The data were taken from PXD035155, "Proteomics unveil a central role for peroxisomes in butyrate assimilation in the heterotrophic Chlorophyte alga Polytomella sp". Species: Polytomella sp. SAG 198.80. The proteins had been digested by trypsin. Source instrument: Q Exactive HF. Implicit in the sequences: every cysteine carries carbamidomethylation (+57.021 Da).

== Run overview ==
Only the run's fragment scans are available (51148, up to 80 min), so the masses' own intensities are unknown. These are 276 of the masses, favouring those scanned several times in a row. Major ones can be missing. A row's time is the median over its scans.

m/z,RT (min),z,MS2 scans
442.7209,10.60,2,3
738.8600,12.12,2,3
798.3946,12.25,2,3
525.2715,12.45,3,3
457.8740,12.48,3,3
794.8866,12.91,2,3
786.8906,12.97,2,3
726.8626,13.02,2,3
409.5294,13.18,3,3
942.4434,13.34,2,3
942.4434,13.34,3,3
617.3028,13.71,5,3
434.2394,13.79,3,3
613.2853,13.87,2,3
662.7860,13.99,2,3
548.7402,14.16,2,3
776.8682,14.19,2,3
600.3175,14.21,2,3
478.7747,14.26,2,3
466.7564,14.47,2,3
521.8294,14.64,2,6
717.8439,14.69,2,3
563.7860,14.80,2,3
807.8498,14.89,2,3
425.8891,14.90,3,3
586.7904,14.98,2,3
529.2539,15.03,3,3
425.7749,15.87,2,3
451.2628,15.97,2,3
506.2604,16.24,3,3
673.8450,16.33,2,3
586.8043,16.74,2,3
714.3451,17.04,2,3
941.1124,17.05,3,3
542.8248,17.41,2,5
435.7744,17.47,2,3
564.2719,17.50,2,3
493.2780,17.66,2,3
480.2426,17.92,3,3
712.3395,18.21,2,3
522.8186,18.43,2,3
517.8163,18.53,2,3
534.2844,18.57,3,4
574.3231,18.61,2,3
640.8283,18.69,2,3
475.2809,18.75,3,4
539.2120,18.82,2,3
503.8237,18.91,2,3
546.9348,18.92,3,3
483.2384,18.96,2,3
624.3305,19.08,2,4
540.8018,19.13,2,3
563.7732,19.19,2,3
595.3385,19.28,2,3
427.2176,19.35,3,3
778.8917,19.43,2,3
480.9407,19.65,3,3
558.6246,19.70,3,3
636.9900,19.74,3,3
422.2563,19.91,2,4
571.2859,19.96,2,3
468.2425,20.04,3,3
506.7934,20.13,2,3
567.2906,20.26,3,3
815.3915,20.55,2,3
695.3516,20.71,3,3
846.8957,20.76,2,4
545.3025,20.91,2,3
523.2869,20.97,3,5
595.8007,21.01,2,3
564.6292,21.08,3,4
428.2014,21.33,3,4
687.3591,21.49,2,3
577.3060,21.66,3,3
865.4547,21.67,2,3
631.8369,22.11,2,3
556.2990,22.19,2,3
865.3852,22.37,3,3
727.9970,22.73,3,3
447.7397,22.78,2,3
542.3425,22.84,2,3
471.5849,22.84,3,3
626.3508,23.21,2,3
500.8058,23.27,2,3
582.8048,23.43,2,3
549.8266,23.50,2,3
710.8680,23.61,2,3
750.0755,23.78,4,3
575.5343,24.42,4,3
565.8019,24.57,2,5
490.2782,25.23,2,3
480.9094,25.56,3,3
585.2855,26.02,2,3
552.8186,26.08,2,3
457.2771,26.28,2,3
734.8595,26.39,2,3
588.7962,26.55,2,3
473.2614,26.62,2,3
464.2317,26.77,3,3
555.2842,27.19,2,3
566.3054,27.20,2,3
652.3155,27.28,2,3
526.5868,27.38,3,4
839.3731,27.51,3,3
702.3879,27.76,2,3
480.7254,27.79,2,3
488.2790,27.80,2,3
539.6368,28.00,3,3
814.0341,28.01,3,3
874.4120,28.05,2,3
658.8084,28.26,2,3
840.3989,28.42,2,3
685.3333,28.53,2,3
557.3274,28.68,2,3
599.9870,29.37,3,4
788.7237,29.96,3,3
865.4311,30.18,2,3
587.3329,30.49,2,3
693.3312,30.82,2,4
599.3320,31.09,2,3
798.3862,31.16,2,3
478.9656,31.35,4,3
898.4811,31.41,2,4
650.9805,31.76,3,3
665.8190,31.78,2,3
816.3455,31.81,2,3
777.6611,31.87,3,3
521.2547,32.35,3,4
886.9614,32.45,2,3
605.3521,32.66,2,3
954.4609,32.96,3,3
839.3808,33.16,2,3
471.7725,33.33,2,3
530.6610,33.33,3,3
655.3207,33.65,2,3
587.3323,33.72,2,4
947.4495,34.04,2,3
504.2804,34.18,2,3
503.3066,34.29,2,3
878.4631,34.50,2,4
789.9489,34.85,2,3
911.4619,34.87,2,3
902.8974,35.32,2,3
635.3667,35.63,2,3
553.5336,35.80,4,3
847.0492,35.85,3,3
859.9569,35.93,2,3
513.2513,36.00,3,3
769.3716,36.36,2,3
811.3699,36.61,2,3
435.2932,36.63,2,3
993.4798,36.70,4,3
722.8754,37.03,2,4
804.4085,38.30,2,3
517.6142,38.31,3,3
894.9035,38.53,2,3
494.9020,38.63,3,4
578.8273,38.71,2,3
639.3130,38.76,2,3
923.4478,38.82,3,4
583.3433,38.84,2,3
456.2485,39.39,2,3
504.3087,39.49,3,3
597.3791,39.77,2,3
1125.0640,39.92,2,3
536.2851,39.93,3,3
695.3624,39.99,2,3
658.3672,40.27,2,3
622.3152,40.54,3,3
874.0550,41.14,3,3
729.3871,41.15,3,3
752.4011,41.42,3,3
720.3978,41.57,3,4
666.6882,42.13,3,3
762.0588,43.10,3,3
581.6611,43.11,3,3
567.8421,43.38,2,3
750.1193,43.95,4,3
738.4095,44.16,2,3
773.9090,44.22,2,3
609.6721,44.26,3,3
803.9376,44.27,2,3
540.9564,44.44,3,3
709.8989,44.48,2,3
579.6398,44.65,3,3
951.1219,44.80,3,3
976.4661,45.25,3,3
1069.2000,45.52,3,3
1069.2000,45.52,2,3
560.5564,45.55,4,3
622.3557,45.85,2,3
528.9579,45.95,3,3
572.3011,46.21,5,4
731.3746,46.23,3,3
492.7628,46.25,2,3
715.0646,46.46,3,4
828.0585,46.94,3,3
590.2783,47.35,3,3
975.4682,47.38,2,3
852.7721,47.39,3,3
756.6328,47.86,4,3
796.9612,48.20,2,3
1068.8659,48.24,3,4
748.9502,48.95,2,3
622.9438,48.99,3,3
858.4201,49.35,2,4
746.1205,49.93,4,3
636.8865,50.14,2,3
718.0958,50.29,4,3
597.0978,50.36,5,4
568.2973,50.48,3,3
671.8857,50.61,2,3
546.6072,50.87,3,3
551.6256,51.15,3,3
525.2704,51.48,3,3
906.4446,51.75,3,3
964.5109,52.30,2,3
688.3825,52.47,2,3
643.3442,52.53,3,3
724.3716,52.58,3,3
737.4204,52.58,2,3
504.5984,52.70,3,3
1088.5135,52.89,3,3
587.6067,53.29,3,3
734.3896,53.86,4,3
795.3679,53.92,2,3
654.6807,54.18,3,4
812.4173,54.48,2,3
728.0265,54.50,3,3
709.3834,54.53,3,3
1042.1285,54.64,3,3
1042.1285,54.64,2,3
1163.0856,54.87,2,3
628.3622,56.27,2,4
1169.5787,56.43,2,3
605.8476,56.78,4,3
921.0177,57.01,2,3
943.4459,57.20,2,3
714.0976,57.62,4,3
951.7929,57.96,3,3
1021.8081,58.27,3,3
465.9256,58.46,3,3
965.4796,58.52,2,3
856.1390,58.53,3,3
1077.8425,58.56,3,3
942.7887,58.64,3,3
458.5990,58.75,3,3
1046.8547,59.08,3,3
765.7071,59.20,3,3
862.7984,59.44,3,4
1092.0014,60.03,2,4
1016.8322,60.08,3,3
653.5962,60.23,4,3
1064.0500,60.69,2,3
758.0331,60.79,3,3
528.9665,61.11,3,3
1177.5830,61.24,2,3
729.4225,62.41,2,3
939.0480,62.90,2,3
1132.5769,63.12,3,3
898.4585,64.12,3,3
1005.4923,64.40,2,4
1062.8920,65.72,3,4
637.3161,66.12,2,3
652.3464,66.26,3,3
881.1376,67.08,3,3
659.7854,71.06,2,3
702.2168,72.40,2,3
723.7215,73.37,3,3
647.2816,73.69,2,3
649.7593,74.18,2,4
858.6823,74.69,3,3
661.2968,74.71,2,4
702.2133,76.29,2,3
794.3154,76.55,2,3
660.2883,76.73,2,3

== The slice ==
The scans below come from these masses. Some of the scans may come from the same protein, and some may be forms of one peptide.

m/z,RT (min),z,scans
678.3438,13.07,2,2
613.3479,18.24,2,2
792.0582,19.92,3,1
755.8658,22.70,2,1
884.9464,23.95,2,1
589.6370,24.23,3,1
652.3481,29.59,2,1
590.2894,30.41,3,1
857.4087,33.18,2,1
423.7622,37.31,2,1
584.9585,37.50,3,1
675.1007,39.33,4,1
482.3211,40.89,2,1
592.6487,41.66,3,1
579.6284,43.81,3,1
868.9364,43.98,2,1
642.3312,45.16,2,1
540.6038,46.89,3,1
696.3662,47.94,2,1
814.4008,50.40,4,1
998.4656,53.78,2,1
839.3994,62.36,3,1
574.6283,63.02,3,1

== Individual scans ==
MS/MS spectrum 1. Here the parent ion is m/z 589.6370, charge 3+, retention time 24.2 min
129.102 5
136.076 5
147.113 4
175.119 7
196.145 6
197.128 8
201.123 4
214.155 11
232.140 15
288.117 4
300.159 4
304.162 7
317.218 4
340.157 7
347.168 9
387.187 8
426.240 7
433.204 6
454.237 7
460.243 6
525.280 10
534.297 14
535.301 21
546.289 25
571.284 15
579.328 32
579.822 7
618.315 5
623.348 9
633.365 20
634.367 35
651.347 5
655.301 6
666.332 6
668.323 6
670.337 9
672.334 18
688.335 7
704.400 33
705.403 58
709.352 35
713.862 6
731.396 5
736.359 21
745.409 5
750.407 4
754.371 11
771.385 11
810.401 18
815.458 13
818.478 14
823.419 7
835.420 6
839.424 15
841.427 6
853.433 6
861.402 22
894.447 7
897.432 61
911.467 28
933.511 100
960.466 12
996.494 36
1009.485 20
ID: GKVDTNGVVSTYLEER (prob. 0.99)
From: Mitochondrial import receptor subunit TOM40 (PPAR00522_LOCUS12529, A0A7S0V429, Polytomella parva)
Annotated peaks: 175.119: y(1); 304.162: y(2); 433.204: y(3); 546.289: y(4); 709.352: y(5); 810.401: y(6); 897.432: y(7); 996.494: y(8); 672.334: b(7); 655.301: b(7)-NH3; 754.371: b(8)-NH3; 136.076: immonium Y

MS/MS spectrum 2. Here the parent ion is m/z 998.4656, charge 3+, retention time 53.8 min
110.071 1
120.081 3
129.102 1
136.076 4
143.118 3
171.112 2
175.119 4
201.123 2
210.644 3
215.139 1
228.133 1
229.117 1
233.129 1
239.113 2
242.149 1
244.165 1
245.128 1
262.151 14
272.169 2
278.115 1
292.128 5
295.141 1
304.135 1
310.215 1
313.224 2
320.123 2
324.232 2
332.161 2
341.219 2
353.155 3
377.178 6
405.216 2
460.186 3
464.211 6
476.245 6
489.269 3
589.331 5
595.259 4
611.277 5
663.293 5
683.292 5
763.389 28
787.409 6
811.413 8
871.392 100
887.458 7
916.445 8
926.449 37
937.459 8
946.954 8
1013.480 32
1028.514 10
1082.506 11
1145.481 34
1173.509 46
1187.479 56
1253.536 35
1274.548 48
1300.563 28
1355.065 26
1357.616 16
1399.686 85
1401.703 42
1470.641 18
ID: LDGSDPLLLEGYGAYQISNDPYFSSDR via the M+1 peak (prob. 0.85); alternatively anything else (prob. 0.15)
From: Prolyl endopeptidase (PPAR00522_LOCUS1010, A0A7S0Y9S1, Polytomella parva)
Annotated peaks: 175.119: y(1); 377.178: y(3); 464.211: y(4); 611.277: y(5); 871.392: y(7); 1187.479: y(10); 1300.563: y(11); 229.117: b(2); 811.413: b(8); 1401.703: b(14); 1082.506: y(19)-H2O++; 201.123: a(2); 278.115: int GYG; 292.128: int YGA; 120.081: immonium F; 136.076: immonium Y

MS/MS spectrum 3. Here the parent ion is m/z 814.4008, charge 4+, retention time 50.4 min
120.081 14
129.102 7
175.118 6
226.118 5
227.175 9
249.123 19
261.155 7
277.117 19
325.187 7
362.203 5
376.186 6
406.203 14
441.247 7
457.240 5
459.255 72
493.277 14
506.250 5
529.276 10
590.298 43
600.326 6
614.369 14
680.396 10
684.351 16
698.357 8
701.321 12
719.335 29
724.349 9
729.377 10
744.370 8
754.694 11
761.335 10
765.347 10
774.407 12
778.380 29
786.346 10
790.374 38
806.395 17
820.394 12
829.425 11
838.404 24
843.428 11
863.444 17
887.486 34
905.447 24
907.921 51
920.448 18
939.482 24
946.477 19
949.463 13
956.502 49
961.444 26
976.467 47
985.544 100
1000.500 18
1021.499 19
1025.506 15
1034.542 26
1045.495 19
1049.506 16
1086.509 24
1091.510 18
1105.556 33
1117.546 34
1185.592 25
ID: FELNKPLNPNFFLSHSLFM[+15.9949]GNAEMPTGGK via the M+1 peak (prob. 0.75); alternatively FELNKPLNPN[+0.9840]FFLSHSLFM[+15.9949]GNAEMPTGGK (prob. 0.10); alternatively anything else (prob. 0.15)
From: Mitochondrial import receptor subunit TOM40 (PPAR00522_LOCUS12529, A0A7S0V429, Polytomella parva)
Annotated peaks, taking the likeliest candidate: 261.155: y(3); 362.203: y(4); 459.255: y(5); 590.298: y(6); 719.335: y(7); 790.374: y(8); 961.444: y(10); 277.117: b(2); 956.502: b(8); 129.102: y(1)-H2O; 441.247: y(5)-H2O; 701.321: y(7)-H2O; 939.482: b(8)-NH3; 249.123: a(2); 325.187: int PLN; 120.081: immonium F

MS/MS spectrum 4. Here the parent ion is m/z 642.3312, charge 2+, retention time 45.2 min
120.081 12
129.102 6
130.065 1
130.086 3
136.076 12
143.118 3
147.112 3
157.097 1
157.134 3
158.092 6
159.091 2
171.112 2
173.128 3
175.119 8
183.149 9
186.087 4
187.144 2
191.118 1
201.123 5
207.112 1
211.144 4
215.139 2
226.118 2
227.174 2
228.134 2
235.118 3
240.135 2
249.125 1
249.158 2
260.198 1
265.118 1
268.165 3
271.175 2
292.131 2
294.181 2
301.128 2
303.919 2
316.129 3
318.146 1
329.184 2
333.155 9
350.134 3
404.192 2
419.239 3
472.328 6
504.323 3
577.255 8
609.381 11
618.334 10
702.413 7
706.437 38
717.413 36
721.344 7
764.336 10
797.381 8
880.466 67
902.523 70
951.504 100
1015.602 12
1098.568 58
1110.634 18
ID: NAFAYVQMLAR (prob. 0.99)
From: Nrap protein domain-containing protein (PPAR00522_LOCUS18406, A0A7S0YT24, Polytomella parva)
Annotated peaks: 175.119: y(1); 618.334: y(5); 717.413: y(6); 880.466: y(7); 951.504: y(8); 1098.568: y(9); 186.087: b(2); 333.155: b(3); 404.192: b(4); 316.129: b(3)-NH3; 158.092: a(2); 228.134: int VQ; 120.081: immonium F; 136.076: immonium Y

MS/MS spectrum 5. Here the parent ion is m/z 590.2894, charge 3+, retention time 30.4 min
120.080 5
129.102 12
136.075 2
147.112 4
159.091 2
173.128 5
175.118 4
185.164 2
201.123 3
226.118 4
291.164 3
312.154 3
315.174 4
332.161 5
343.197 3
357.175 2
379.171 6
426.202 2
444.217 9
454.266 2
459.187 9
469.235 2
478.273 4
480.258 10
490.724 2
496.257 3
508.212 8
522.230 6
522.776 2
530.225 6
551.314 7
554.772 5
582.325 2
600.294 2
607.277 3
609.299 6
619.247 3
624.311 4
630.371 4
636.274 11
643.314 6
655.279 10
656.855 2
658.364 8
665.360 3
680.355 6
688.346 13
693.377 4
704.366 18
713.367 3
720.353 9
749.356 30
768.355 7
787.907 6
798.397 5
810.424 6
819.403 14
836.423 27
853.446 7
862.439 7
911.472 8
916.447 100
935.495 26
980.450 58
ID: ESIM[+15.9949]ALKPDLFEGM[+15.9949]R (prob. 0.99)
From: Mitochondrial import receptor subunit TOM40 (PPAR00522_LOCUS12529, A0A7S0V429, Polytomella parva)
Annotated peaks: 175.118: y(1); 379.171: y(3); 508.212: y(4); 655.279: y(5); 768.355: y(6); 980.450: y(8); 490.724: y(8)++; 554.772: y(9)++; 720.353: y(12)++; 315.174: y(3)-CH4SO; 444.217: y(4)-CH4SO; 704.366: y(6)-CH4SO; 916.447: y(8)-CH4SO; 522.776: y(9)-CH4SO++; 688.346: y(12)-CH4SO++; 312.154: b(3)-H2O; 459.187: b(4)-H2O; 530.225: b(5)-H2O; 643.314: b(6)-H2O; 332.161: int IM[+15.9949]A; 120.080: immonium F

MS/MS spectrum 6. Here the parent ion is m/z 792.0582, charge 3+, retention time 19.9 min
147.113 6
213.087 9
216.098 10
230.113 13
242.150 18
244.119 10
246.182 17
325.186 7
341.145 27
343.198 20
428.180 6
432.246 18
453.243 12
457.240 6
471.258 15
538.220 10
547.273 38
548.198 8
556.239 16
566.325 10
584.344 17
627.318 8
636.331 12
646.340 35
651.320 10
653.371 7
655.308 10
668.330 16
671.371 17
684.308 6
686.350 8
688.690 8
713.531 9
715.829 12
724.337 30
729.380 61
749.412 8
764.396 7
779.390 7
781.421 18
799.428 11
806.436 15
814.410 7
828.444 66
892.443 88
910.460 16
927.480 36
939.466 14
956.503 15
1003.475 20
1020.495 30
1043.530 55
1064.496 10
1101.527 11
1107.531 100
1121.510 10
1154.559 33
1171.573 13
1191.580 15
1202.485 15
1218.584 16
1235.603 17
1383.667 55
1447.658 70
ID: LQTQLSQQPDQSQVM[+15.9949]VDADVK (prob. 0.99)
From: Mitochondrial import receptor subunit TOM40 (PPAR00522_LOCUS12529, A0A7S0V429, Polytomella parva)
Annotated peaks: 147.113: y(1); 246.182: y(2); 432.246: y(4); 547.273: y(5); 646.340: y(6); 892.443: y(8); 1020.495: y(9); 1107.531: y(10); 1235.603: y(11); 1447.658: y(13); 724.337: y(13)++; 242.150: b(2); 343.198: b(3); 471.258: b(4); 584.344: b(5); 671.371: b(6); 799.428: b(7); 927.480: b(8); 729.380: y(7)-CH4SO; 828.444: y(8)-CH4SO; 956.503: y(9)-CH4SO; 1003.475: y(9)-NH3; 1043.530: y(10)-CH4SO; 1218.584: y(11)-NH3; 1383.667: y(13)-CH4SO; 715.829: y(13)-NH3++; 325.186: b(3)-H2O; 453.243: b(4)-H2O; 566.325: b(5)-H2O; 653.371: b(6)-H2O; 781.421: b(7)-H2O; 910.460: b(8)-NH3; 213.087: int PD; 216.098: int SQ; 230.113: int QT; 341.145: int QPD; 428.180: int PDQS; 457.240: int QLSQ; 556.239: int PDQSQ; 655.308: int PDQSQV

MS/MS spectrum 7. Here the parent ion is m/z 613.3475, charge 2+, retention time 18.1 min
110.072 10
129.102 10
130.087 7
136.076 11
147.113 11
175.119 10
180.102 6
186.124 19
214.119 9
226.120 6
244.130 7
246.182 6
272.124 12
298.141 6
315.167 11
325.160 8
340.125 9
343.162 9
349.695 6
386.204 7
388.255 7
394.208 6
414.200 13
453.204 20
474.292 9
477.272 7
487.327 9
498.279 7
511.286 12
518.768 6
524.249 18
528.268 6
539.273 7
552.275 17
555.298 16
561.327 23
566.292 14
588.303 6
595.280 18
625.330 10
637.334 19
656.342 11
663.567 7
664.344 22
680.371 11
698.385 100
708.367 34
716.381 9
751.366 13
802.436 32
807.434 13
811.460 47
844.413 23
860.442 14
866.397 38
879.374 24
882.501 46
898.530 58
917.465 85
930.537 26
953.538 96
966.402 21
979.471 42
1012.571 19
ID: NVNPNSLVIQK (prob. 0.90)
From: Prolyl endopeptidase (PPAR00522_LOCUS1010, A0A7S0Y9S1, Polytomella parva)
Annotated peaks: 147.113: y(1); 388.255: y(3); 487.327: y(4); 898.530: y(8); 1012.571: y(9); 214.119: b(2); 129.102: y(1)-H2O; 130.087: y(1)-NH3; 498.279: y(9)-NH3++; 186.124: a(2)

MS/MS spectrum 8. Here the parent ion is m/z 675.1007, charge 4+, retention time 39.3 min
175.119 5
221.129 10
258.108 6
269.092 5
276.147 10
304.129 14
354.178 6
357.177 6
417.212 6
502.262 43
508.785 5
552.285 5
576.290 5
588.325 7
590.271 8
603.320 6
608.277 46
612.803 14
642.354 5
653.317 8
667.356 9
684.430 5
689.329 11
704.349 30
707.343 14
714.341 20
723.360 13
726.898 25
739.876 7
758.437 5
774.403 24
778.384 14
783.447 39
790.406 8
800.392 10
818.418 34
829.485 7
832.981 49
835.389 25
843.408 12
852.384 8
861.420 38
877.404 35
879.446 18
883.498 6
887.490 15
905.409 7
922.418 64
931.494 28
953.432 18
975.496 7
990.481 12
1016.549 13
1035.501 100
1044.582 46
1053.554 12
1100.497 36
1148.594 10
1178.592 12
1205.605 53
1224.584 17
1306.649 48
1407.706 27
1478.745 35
ID: unassigned

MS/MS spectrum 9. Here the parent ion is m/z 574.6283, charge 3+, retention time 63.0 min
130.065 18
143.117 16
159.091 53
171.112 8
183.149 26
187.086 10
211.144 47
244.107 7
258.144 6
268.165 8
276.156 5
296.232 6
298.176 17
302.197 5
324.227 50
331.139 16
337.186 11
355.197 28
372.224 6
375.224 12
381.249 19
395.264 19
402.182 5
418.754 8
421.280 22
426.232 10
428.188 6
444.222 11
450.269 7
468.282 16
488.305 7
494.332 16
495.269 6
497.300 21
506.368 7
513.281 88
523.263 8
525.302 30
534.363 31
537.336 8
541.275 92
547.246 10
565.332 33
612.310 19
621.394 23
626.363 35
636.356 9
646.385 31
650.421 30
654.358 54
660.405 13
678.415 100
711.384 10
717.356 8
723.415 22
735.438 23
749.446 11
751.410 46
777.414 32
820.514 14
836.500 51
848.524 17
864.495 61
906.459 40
ID: GAEFAAVAVEMASLVEK (prob. 0.90)
From: 6,7-dimethyl-8-ribityllumazine synthase (PPAR00522_LOCUS1237, A0A7S0UNH1, Polytomella parva)
Annotated peaks: 276.156: y(2); 375.224: y(3); 488.305: y(4); 646.385: y(6); 777.414: y(7); 906.459: y(8); 547.246: b(6); 717.356: b(8); 258.144: y(2)-H2O

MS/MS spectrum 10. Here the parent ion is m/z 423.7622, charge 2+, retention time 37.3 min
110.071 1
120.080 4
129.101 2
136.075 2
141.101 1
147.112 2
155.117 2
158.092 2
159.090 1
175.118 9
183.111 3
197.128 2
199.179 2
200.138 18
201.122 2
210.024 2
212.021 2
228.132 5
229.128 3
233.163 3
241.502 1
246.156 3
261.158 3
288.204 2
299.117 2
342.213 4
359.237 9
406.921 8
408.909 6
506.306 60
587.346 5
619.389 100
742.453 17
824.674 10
ID: NLLFLAR (prob. 0.99)
From: ELMO domain-containing protein (PPAR00522_LOCUS22401, A0A7S0VQS0, Polytomella parva)
Annotated peaks: 175.118: y(1); 246.156: y(2); 359.237: y(3); 506.306: y(4); 619.389: y(5); 228.132: b(2); 158.092: y(1)-NH3; 229.128: y(2)-NH3; 342.213: y(3)-NH3; 200.138: a(2); 233.163: int LF-CO; 261.158: int LF; 120.080: immonium F

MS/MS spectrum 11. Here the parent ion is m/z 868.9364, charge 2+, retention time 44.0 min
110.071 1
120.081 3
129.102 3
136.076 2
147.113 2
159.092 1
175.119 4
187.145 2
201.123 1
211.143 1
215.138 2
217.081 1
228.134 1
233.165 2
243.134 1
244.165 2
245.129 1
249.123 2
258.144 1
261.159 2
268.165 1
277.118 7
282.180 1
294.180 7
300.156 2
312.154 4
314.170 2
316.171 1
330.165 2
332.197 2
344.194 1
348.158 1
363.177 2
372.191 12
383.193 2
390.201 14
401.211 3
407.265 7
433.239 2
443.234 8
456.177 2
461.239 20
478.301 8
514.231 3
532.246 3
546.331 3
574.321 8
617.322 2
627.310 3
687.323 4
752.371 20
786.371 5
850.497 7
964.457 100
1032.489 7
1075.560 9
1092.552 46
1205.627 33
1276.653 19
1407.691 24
ID: ESIMALKPDLFEGMR (prob. 0.99)
From: Mitochondrial import receptor subunit TOM40 (PPAR00522_LOCUS12529, A0A7S0V429, Polytomella parva)
Annotated peaks: 175.119: y(1); 363.177: y(3); 752.371: y(6); 964.457: y(8); 1092.552: y(9); 1205.627: y(10); 1276.653: y(11); 1407.691: y(12); 217.081: b(2); 330.165: b(3); 532.246: b(5); 312.154: b(3)-H2O; 514.231: b(5)-H2O; 627.310: b(6)-H2O; 201.123: int SI; 233.165: int LF-CO; 245.129: int IM; 249.123: int FE-CO; 261.159: int LF; 277.118: int FE; 372.191: int LFE-H2O; 390.201: int LFE; 120.081: immonium F

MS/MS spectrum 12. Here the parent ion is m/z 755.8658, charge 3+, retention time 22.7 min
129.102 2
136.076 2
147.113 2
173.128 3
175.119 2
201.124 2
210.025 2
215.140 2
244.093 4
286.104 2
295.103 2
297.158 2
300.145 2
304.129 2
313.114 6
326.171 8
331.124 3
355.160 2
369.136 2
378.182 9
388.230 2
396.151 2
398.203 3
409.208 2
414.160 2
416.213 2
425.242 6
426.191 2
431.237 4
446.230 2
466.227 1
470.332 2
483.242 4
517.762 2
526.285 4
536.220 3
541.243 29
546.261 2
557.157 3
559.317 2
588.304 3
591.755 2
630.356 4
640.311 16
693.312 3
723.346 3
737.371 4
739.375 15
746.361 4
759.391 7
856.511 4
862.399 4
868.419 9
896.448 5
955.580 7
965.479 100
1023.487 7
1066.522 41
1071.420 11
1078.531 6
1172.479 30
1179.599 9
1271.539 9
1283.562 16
ID: not identified

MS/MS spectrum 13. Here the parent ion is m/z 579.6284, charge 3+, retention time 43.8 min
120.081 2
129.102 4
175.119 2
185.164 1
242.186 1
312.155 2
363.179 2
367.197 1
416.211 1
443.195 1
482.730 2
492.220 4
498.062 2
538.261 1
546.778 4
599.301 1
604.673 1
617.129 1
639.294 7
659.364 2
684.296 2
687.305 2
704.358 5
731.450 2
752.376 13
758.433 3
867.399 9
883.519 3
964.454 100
Same neutral mass as scan 11, in a different charge state and at about the same time. Shared peaks include that scan's y(1), y(3), y(6) and y(8).
ID: ESIMALKPDLFEGMR (prob. 0.99)
From: Mitochondrial import receptor subunit TOM40 (PPAR00522_LOCUS12529, A0A7S0V429, Polytomella parva)
Annotated peaks: 175.119: y(1); 363.179: y(3); 492.220: y(4); 639.294: y(5); 752.376: y(6); 867.399: y(7); 964.454: y(8); 482.730: y(8)++; 546.778: y(9)++; 704.358: y(12)++; 538.261: y(9)-NH3++; 312.155: b(3)-H2O; 443.195: b(4)-H2O; 242.186: int LK; 120.081: immonium F

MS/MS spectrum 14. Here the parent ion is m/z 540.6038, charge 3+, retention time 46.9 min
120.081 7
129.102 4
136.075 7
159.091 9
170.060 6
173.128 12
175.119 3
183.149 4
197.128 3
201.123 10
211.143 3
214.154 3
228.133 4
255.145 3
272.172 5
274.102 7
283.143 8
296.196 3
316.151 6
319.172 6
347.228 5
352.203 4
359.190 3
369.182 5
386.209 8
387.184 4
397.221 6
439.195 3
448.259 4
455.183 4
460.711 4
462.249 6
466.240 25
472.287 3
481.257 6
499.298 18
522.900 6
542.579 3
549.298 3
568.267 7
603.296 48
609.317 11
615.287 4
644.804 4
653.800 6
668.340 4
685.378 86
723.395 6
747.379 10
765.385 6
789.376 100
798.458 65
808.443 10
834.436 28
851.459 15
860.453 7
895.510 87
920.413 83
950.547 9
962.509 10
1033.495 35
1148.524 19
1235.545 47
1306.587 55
ID: ISLASDLMWHFGSR (prob. 0.99)
From: Mitochondrial import receptor subunit TOM40 (PPAR00522_LOCUS12529, A0A7S0V429, Polytomella parva)
Annotated peaks: 175.119: y(1); 319.172: y(3); 466.240: y(4); 603.296: y(5); 789.376: y(6); 920.413: y(7); 460.711: y(7)++; 1033.495: y(8); 1148.524: y(9); 1235.545: y(10); 1306.587: y(11); 653.800: y(11)++; 201.123: b(2); 644.804: y(11)-H2O++; 296.196: b(3)-H2O; 173.128: a(2); 274.102: int ASD; 316.151: int SDL; 359.190: int SLAS; 387.184: int LASD; 455.183: int MWH; 568.267: int LMWH; 120.081: immonium F; 159.091: immonium W

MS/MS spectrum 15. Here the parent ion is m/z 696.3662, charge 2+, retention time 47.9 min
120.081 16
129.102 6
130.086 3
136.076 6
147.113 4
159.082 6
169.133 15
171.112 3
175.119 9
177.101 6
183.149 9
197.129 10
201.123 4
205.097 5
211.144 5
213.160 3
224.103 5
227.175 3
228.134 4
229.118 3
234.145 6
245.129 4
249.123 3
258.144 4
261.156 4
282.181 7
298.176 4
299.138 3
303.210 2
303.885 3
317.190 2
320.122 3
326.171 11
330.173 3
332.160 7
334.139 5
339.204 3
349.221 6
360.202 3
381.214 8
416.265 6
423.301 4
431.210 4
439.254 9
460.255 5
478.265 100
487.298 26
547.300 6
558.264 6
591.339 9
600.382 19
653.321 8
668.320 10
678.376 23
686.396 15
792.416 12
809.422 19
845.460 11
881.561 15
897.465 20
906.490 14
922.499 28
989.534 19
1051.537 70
ID: GSPVELMSLPFSK (prob. 0.99)
From: Homoserine kinase (PPAR00522_LOCUS14099, A0A7S0V4A6, Polytomella parva)
Annotated peaks: 147.113: y(1); 234.145: y(2); 381.214: y(3); 478.265: y(4); 591.339: y(5); 678.376: y(6); 809.422: y(7); 922.499: y(8); 1051.537: y(9); 129.102: y(1)-H2O; 130.086: y(1)-NH3; 460.255: y(4)-H2O; 224.103: b(3)-H2O; 169.133: int PV-CO; 183.149: int LP-CO; 197.129: int PV; 201.123: int SL; 211.144: int LP; 229.118: int VE; 245.129: int LM; 298.176: int SLP; 326.171: int PVE; 332.160: int LMS; 439.254: int PVEL; 120.081: immonium F

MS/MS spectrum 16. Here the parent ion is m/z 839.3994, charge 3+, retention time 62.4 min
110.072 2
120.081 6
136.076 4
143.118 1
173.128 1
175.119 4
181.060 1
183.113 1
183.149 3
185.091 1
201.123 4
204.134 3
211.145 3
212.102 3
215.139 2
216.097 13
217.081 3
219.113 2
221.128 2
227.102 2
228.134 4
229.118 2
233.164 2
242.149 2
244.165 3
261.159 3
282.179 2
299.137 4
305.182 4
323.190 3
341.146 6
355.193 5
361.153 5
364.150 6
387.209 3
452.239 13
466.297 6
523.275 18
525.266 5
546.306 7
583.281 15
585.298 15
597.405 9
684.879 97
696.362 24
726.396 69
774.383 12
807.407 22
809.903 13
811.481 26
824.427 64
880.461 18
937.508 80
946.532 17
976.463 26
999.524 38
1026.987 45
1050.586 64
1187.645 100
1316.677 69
ID: TNTFTDFAACAEHLIQLGYTSR (prob. 0.99)
From: Prolyl endopeptidase (PPAR00522_LOCUS1010, A0A7S0Y9S1, Polytomella parva)
Annotated peaks: 175.119: y(1); 583.281: y(5); 696.362: y(6); 824.427: y(7); 937.508: y(8); 1050.586: y(9); 1187.645: y(10); 1316.677: y(11); 774.383: y(13)++; 809.903: y(14)++; 976.463: y(17)++; 1026.987: y(18)++; 216.097: b(2); 807.407: y(7)-NH3; 299.137: b(3)-H2O; 217.081: int TD; 219.113: int FA; 242.149: int IQ; 364.150: int FTD; 110.072: immonium H; 120.081: immonium F; 136.076: immonium Y

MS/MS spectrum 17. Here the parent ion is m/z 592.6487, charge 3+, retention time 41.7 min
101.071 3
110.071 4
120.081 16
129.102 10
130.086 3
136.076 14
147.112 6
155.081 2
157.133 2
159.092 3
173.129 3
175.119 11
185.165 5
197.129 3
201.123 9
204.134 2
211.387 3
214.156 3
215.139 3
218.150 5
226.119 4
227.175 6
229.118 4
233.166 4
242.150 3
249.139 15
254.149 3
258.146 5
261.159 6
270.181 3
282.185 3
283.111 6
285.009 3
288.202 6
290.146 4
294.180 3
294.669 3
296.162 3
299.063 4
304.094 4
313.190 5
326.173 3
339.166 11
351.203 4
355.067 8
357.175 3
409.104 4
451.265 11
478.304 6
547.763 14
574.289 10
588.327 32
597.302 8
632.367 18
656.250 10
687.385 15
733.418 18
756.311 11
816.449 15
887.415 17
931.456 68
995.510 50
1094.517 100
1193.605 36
ID: EVQLLVYDEVHYLR (prob. 0.99)
From: Uncharacterized protein (PPAR00522_LOCUS14243, A0A7S0V7T3, Polytomella parva)
Annotated peaks: 175.119: y(1); 288.202: y(2); 451.265: y(3); 588.327: y(4); 294.669: y(4)++; 687.385: y(5); 816.449: y(6); 931.456: y(7); 1094.517: y(8); 547.763: y(8)++; 1193.605: y(9); 597.302: y(9)++; 229.118: b(2); 357.175: b(3); 339.166: b(3)-H2O; 201.123: a(2); 214.156: int QL-CO; 227.175: int LL; 242.150: int QL; 101.071: immonium Q; 110.071: immonium H; 136.076: immonium Y

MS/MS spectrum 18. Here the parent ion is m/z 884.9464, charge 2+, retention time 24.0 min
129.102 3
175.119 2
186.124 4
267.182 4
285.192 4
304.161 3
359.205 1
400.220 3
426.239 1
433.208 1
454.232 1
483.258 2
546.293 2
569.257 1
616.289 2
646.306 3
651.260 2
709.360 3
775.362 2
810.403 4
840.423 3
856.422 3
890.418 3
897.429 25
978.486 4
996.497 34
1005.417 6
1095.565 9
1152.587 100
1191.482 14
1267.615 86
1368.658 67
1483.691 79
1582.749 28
ID: GKVDTN[+0.9840]GVVSTYLEER via the M+1 peak (prob. 0.90)
From: Mitochondrial import receptor subunit TOM40 (PPAR00522_LOCUS12529, A0A7S0V429, Polytomella parva)
Annotated peaks: 175.119: y(1); 304.161: y(2); 433.208: y(3); 546.293: y(4); 709.360: y(5); 810.403: y(6); 897.429: y(7); 996.497: y(8); 1095.565: y(9); 1152.587: y(10); 1267.615: y(11); 1368.658: y(12); 1483.691: y(13); 1582.749: y(14); 186.124: b(2); 285.192: b(3); 400.220: b(4); 616.289: b(6); 978.486: y(8)-H2O; 267.182: b(3)-H2O; 483.258: b(5)-H2O

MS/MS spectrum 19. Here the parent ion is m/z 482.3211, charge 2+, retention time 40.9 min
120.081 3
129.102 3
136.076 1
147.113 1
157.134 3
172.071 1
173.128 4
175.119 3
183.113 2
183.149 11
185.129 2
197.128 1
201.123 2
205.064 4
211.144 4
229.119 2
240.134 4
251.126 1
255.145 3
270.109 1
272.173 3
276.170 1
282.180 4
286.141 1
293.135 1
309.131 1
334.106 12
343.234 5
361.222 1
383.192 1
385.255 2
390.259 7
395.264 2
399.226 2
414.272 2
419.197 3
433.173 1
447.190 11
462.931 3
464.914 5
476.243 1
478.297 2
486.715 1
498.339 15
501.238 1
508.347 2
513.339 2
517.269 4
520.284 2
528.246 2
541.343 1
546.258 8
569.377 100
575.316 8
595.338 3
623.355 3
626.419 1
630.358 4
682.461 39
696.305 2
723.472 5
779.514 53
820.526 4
ID: ALPIALIPR (prob. 0.99)
From: Prolyl endopeptidase (PPAR00522_LOCUS1010, A0A7S0Y9S1, Polytomella parva)
Annotated peaks: 175.119: y(1); 272.173: y(2); 385.255: y(3); 498.339: y(4); 569.377: y(5); 682.461: y(6); 779.514: y(7); 390.259: y(7)++; 185.129: b(2); 282.180: b(3); 395.264: b(4); 255.145: y(2)-NH3; 157.134: a(2); 183.149: int LP-CO; 211.144: int LP; 508.347: int PIALI

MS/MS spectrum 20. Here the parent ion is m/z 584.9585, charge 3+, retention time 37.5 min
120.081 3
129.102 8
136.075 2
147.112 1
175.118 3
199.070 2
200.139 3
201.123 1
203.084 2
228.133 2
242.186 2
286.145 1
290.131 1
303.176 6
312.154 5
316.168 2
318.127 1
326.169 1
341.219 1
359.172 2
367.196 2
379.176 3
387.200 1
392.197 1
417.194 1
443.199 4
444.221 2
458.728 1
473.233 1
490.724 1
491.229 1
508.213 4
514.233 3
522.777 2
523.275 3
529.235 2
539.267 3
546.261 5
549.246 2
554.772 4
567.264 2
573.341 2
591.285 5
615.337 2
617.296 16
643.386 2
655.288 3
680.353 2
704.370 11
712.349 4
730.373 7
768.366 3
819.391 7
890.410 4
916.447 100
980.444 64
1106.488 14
Against scan 5, this peptide measures about 15.99 Da lighter. Recurring here: that scan's y(1), y(3), y(4), y(5), y(6), y(8), y(8)++ and y(9)++. Moved by the same mass, divided by the ion's charge: scan 5's y(12)++ to 712.349.
ID: ESIMALKPDLFEGM[+15.9949]R (prob. 0.99)
From: Mitochondrial import receptor subunit TOM40 (PPAR00522_LOCUS12529, A0A7S0V429, Polytomella parva)
Annotated peaks: 175.118: y(1); 379.176: y(3); 508.213: y(4); 655.288: y(5); 768.366: y(6); 980.444: y(8); 490.724: y(8)++; 554.772: y(9)++; 712.349: y(12)++; 591.285: y(5)-CH4SO; 704.370: y(6)-CH4SO; 819.391: y(7)-CH4SO; 916.447: y(8)-CH4SO; 458.728: y(8)-CH4SO++; 522.777: y(9)-CH4SO++; 546.261: y(9)-NH3++; 680.353: y(12)-CH4SO++; 199.070: b(2)-H2O; 312.154: b(3)-H2O; 443.199: b(4)-H2O; 514.233: b(5)-H2O; 316.168: int IMA; 326.169: int PDL; 473.233: int PDLF; 120.081: immonium F

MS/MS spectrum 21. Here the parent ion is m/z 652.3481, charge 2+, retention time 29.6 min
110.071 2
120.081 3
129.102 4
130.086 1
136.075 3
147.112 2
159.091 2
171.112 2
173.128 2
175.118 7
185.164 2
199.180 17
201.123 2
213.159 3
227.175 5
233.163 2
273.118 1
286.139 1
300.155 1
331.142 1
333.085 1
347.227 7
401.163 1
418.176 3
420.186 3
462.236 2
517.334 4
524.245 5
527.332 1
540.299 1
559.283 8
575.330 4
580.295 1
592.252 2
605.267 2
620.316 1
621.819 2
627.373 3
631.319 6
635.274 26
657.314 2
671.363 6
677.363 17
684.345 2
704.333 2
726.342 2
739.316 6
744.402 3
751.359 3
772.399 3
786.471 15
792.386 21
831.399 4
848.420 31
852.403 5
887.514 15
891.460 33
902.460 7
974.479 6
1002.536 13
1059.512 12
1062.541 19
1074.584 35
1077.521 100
ID: LIGEVDCGISLK (prob. 0.99)
From: Homoserine kinase (PPAR00522_LOCUS14099, A0A7S0V4A6, Polytomella parva)
Annotated peaks: 147.112: y(1); 347.227: y(3); 517.334: y(5); 677.363: y(6); 792.386: y(7); 891.460: y(8); 1077.521: y(10); 227.175: b(2); 129.102: y(1)-H2O; 130.086: y(1)-NH3; 1059.512: y(10)-H2O; 199.180: a(2); 171.112: int IG; 173.128: int IS-CO; 201.123: int IS; 286.139: int GEV; 300.155: int IGE; 331.142: int CGI; 333.085: int DCG; 401.163: int GEVD; 418.176: int CGIS

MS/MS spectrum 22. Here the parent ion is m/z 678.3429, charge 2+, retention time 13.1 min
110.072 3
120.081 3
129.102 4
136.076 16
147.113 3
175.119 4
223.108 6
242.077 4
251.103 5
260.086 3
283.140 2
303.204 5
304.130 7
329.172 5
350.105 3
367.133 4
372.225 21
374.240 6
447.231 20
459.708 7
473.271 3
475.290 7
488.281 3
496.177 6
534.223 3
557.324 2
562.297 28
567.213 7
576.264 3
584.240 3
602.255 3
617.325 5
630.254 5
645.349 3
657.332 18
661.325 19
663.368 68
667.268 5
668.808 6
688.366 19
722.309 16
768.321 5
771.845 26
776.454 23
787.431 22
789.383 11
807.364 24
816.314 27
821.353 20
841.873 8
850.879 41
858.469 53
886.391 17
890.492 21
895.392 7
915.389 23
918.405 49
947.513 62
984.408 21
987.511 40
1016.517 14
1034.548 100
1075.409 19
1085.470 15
ID: ASYSGNITSTAGVK (prob. 0.99)
From: 6,7-dimethyl-8-ribityllumazine synthase (PPAR00522_LOCUS1237, A0A7S0UNH1, Polytomella parva)
Annotated peaks: 147.113: y(1); 303.204: y(3); 374.240: y(4); 475.290: y(5); 663.368: y(7); 776.454: y(8); 890.492: y(9); 947.513: y(10); 1034.548: y(11); 129.102: y(1)-H2O; 304.130: b(3)-H2O; 136.076: immonium Y

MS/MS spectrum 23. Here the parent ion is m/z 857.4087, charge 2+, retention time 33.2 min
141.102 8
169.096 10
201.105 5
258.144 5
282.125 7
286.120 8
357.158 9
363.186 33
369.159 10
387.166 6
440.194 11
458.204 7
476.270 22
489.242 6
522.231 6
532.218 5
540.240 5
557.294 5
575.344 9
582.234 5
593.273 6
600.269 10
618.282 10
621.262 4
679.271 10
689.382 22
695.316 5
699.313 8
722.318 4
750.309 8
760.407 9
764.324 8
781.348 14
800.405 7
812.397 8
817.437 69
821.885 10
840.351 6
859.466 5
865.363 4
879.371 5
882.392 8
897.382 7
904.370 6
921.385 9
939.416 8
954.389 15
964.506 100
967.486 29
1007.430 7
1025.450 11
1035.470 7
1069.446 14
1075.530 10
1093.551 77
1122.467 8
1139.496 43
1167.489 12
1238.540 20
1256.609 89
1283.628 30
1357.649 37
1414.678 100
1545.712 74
ID: APMGTYEFGANVISEK (prob. 0.99)
From: Mitochondrial import receptor subunit TOM40 (PPAR00522_LOCUS12529, A0A7S0V429, Polytomella parva)
Annotated peaks: 363.186: y(3); 476.270: y(4); 575.344: y(5); 689.382: y(6); 760.407: y(7); 817.437: y(8); 964.506: y(9); 1093.551: y(10); 1256.609: y(11); 1357.649: y(12); 1414.678: y(13); 1545.712: y(14); 821.885: y(15)++; 169.096: b(2); 357.158: b(4); 458.204: b(5); 621.262: b(6); 750.309: b(7); 897.382: b(8); 954.389: b(9); 1025.450: b(10); 1139.496: b(11); 1238.540: b(12); 258.144: y(2)-H2O; 800.405: y(8)-NH3; 1075.530: y(10)-H2O; 282.125: b(3)-H2O; 440.194: b(5)-H2O; 879.371: b(8)-H2O; 1007.430: b(10)-H2O; 1122.467: b(11)-NH3; 141.102: a(2); 593.273: a(6); 722.318: a(7); 286.120: int PMG; 387.166: int PMGT; 679.271: int PMGTYE

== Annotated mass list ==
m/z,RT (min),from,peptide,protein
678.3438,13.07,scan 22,ASYSGNITSTAGVK,"6,7-dimethyl-8-ribityllumazine synthase (A0A7S0UNH1)"
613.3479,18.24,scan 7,NVNPNSLVIQK,Prolyl endopeptidase (A0A7S0Y9S1)
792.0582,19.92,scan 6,LQTQLSQQPDQSQVM[+15.9949]VDADVK,Mitochondrial import receptor subunit TOM40 (A0A7S0V429)
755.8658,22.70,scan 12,unassigned,-
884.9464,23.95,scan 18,GKVDTN[+0.9840]GVVSTYLEER via the M+1 peak,Mitochondrial import receptor subunit TOM40 (A0A7S0V429)
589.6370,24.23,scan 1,GKVDTNGVVSTYLEER,Mitochondrial import receptor subunit TOM40 (A0A7S0V429)
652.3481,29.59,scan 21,LIGEVDCGISLK,Homoserine kinase (A0A7S0V4A6)
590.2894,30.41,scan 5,ESIM[+15.9949]ALKPDLFEGM[+15.9949]R,Mitochondrial import receptor subunit TOM40 (A0A7S0V429)
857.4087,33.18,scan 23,APMGTYEFGANVISEK,Mitochondrial import receptor subunit TOM40 (A0A7S0V429)
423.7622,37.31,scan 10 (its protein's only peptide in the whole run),NLLFLAR,ELMO domain-containing protein (A0A7S0VQS0) (rests on one peptide)
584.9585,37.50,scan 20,ESIMALKPDLFEGM[+15.9949]R,Mitochondrial import receptor subunit TOM40 (A0A7S0V429)
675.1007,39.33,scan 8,unassigned,-
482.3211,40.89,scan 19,ALPIALIPR,Prolyl endopeptidase (A0A7S0Y9S1)
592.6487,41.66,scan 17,EVQLLVYDEVHYLR,Uncharacterized protein (A0A7S0V7T3)
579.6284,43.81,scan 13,ESIMALKPDLFEGMR,Mitochondrial import receptor subunit TOM40 (A0A7S0V429)
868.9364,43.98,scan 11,ESIMALKPDLFEGMR,Mitochondrial import receptor subunit TOM40 (A0A7S0V429)
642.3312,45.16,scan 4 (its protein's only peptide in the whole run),NAFAYVQMLAR,Nrap protein domain-containing protein (A0A7S0YT24) (rests on one peptide)
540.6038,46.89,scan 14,ISLASDLMWHFGSR,Mitochondrial import receptor subunit TOM40 (A0A7S0V429)
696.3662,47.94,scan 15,GSPVELMSLPFSK,Homoserine kinase (A0A7S0V4A6)
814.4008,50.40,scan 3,FELNKPLNPNFFLSHSLFM[+15.9949]GNAEMPTGGK via the M+1 peak (uncertain),Mitochondrial import receptor subunit TOM40 (A0A7S0V429)
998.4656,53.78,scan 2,LDGSDPLLLEGYGAYQISNDPYFSSDR via the M+1 peak,Prolyl endopeptidase (A0A7S0Y9S1)
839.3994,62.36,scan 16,TNTFTDFAACAEHLIQLGYTSR,Prolyl endopeptidase (A0A7S0Y9S1)
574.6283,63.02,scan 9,GAEFAAVAVEMASLVEK,"6,7-dimethyl-8-ribityllumazine synthase (A0A7S0UNH1)"

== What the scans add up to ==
- Scans 1, 3, 5, 6, 11, 13, 14, 18, 20 and 23: 6 peptides of Mitochondrial import receptor subunit TOM40 (PPAR00522_LOCUS12529, A0A7S0V429, Polytomella parva). These scans cover residues 50-93, 98-113, 142-162, 242-255 and 274-289 of its 319 residues.
- Scans 2, 7, 16 and 19: 4 peptides of Prolyl endopeptidase (PPAR00522_LOCUS1010, A0A7S0Y9S1, Polytomella parva). These scans cover residues 29-37, 336-362, 397-418 and 600-610 of its 657 residues.
- Scans 9 and 22: 2 peptides of 6,7-dimethyl-8-ribityllumazine synthase (PPAR00522_LOCUS1237, A0A7S0UNH1, Polytomella parva). These scans cover residues 65-78 and 200-216 of its 220 residues.
- Scans 15 and 21: 2 peptides of Homoserine kinase (PPAR00522_LOCUS14099, A0A7S0V4A6, Polytomella parva). These scans cover residues 118-129 and 203-215 of its 358 residues.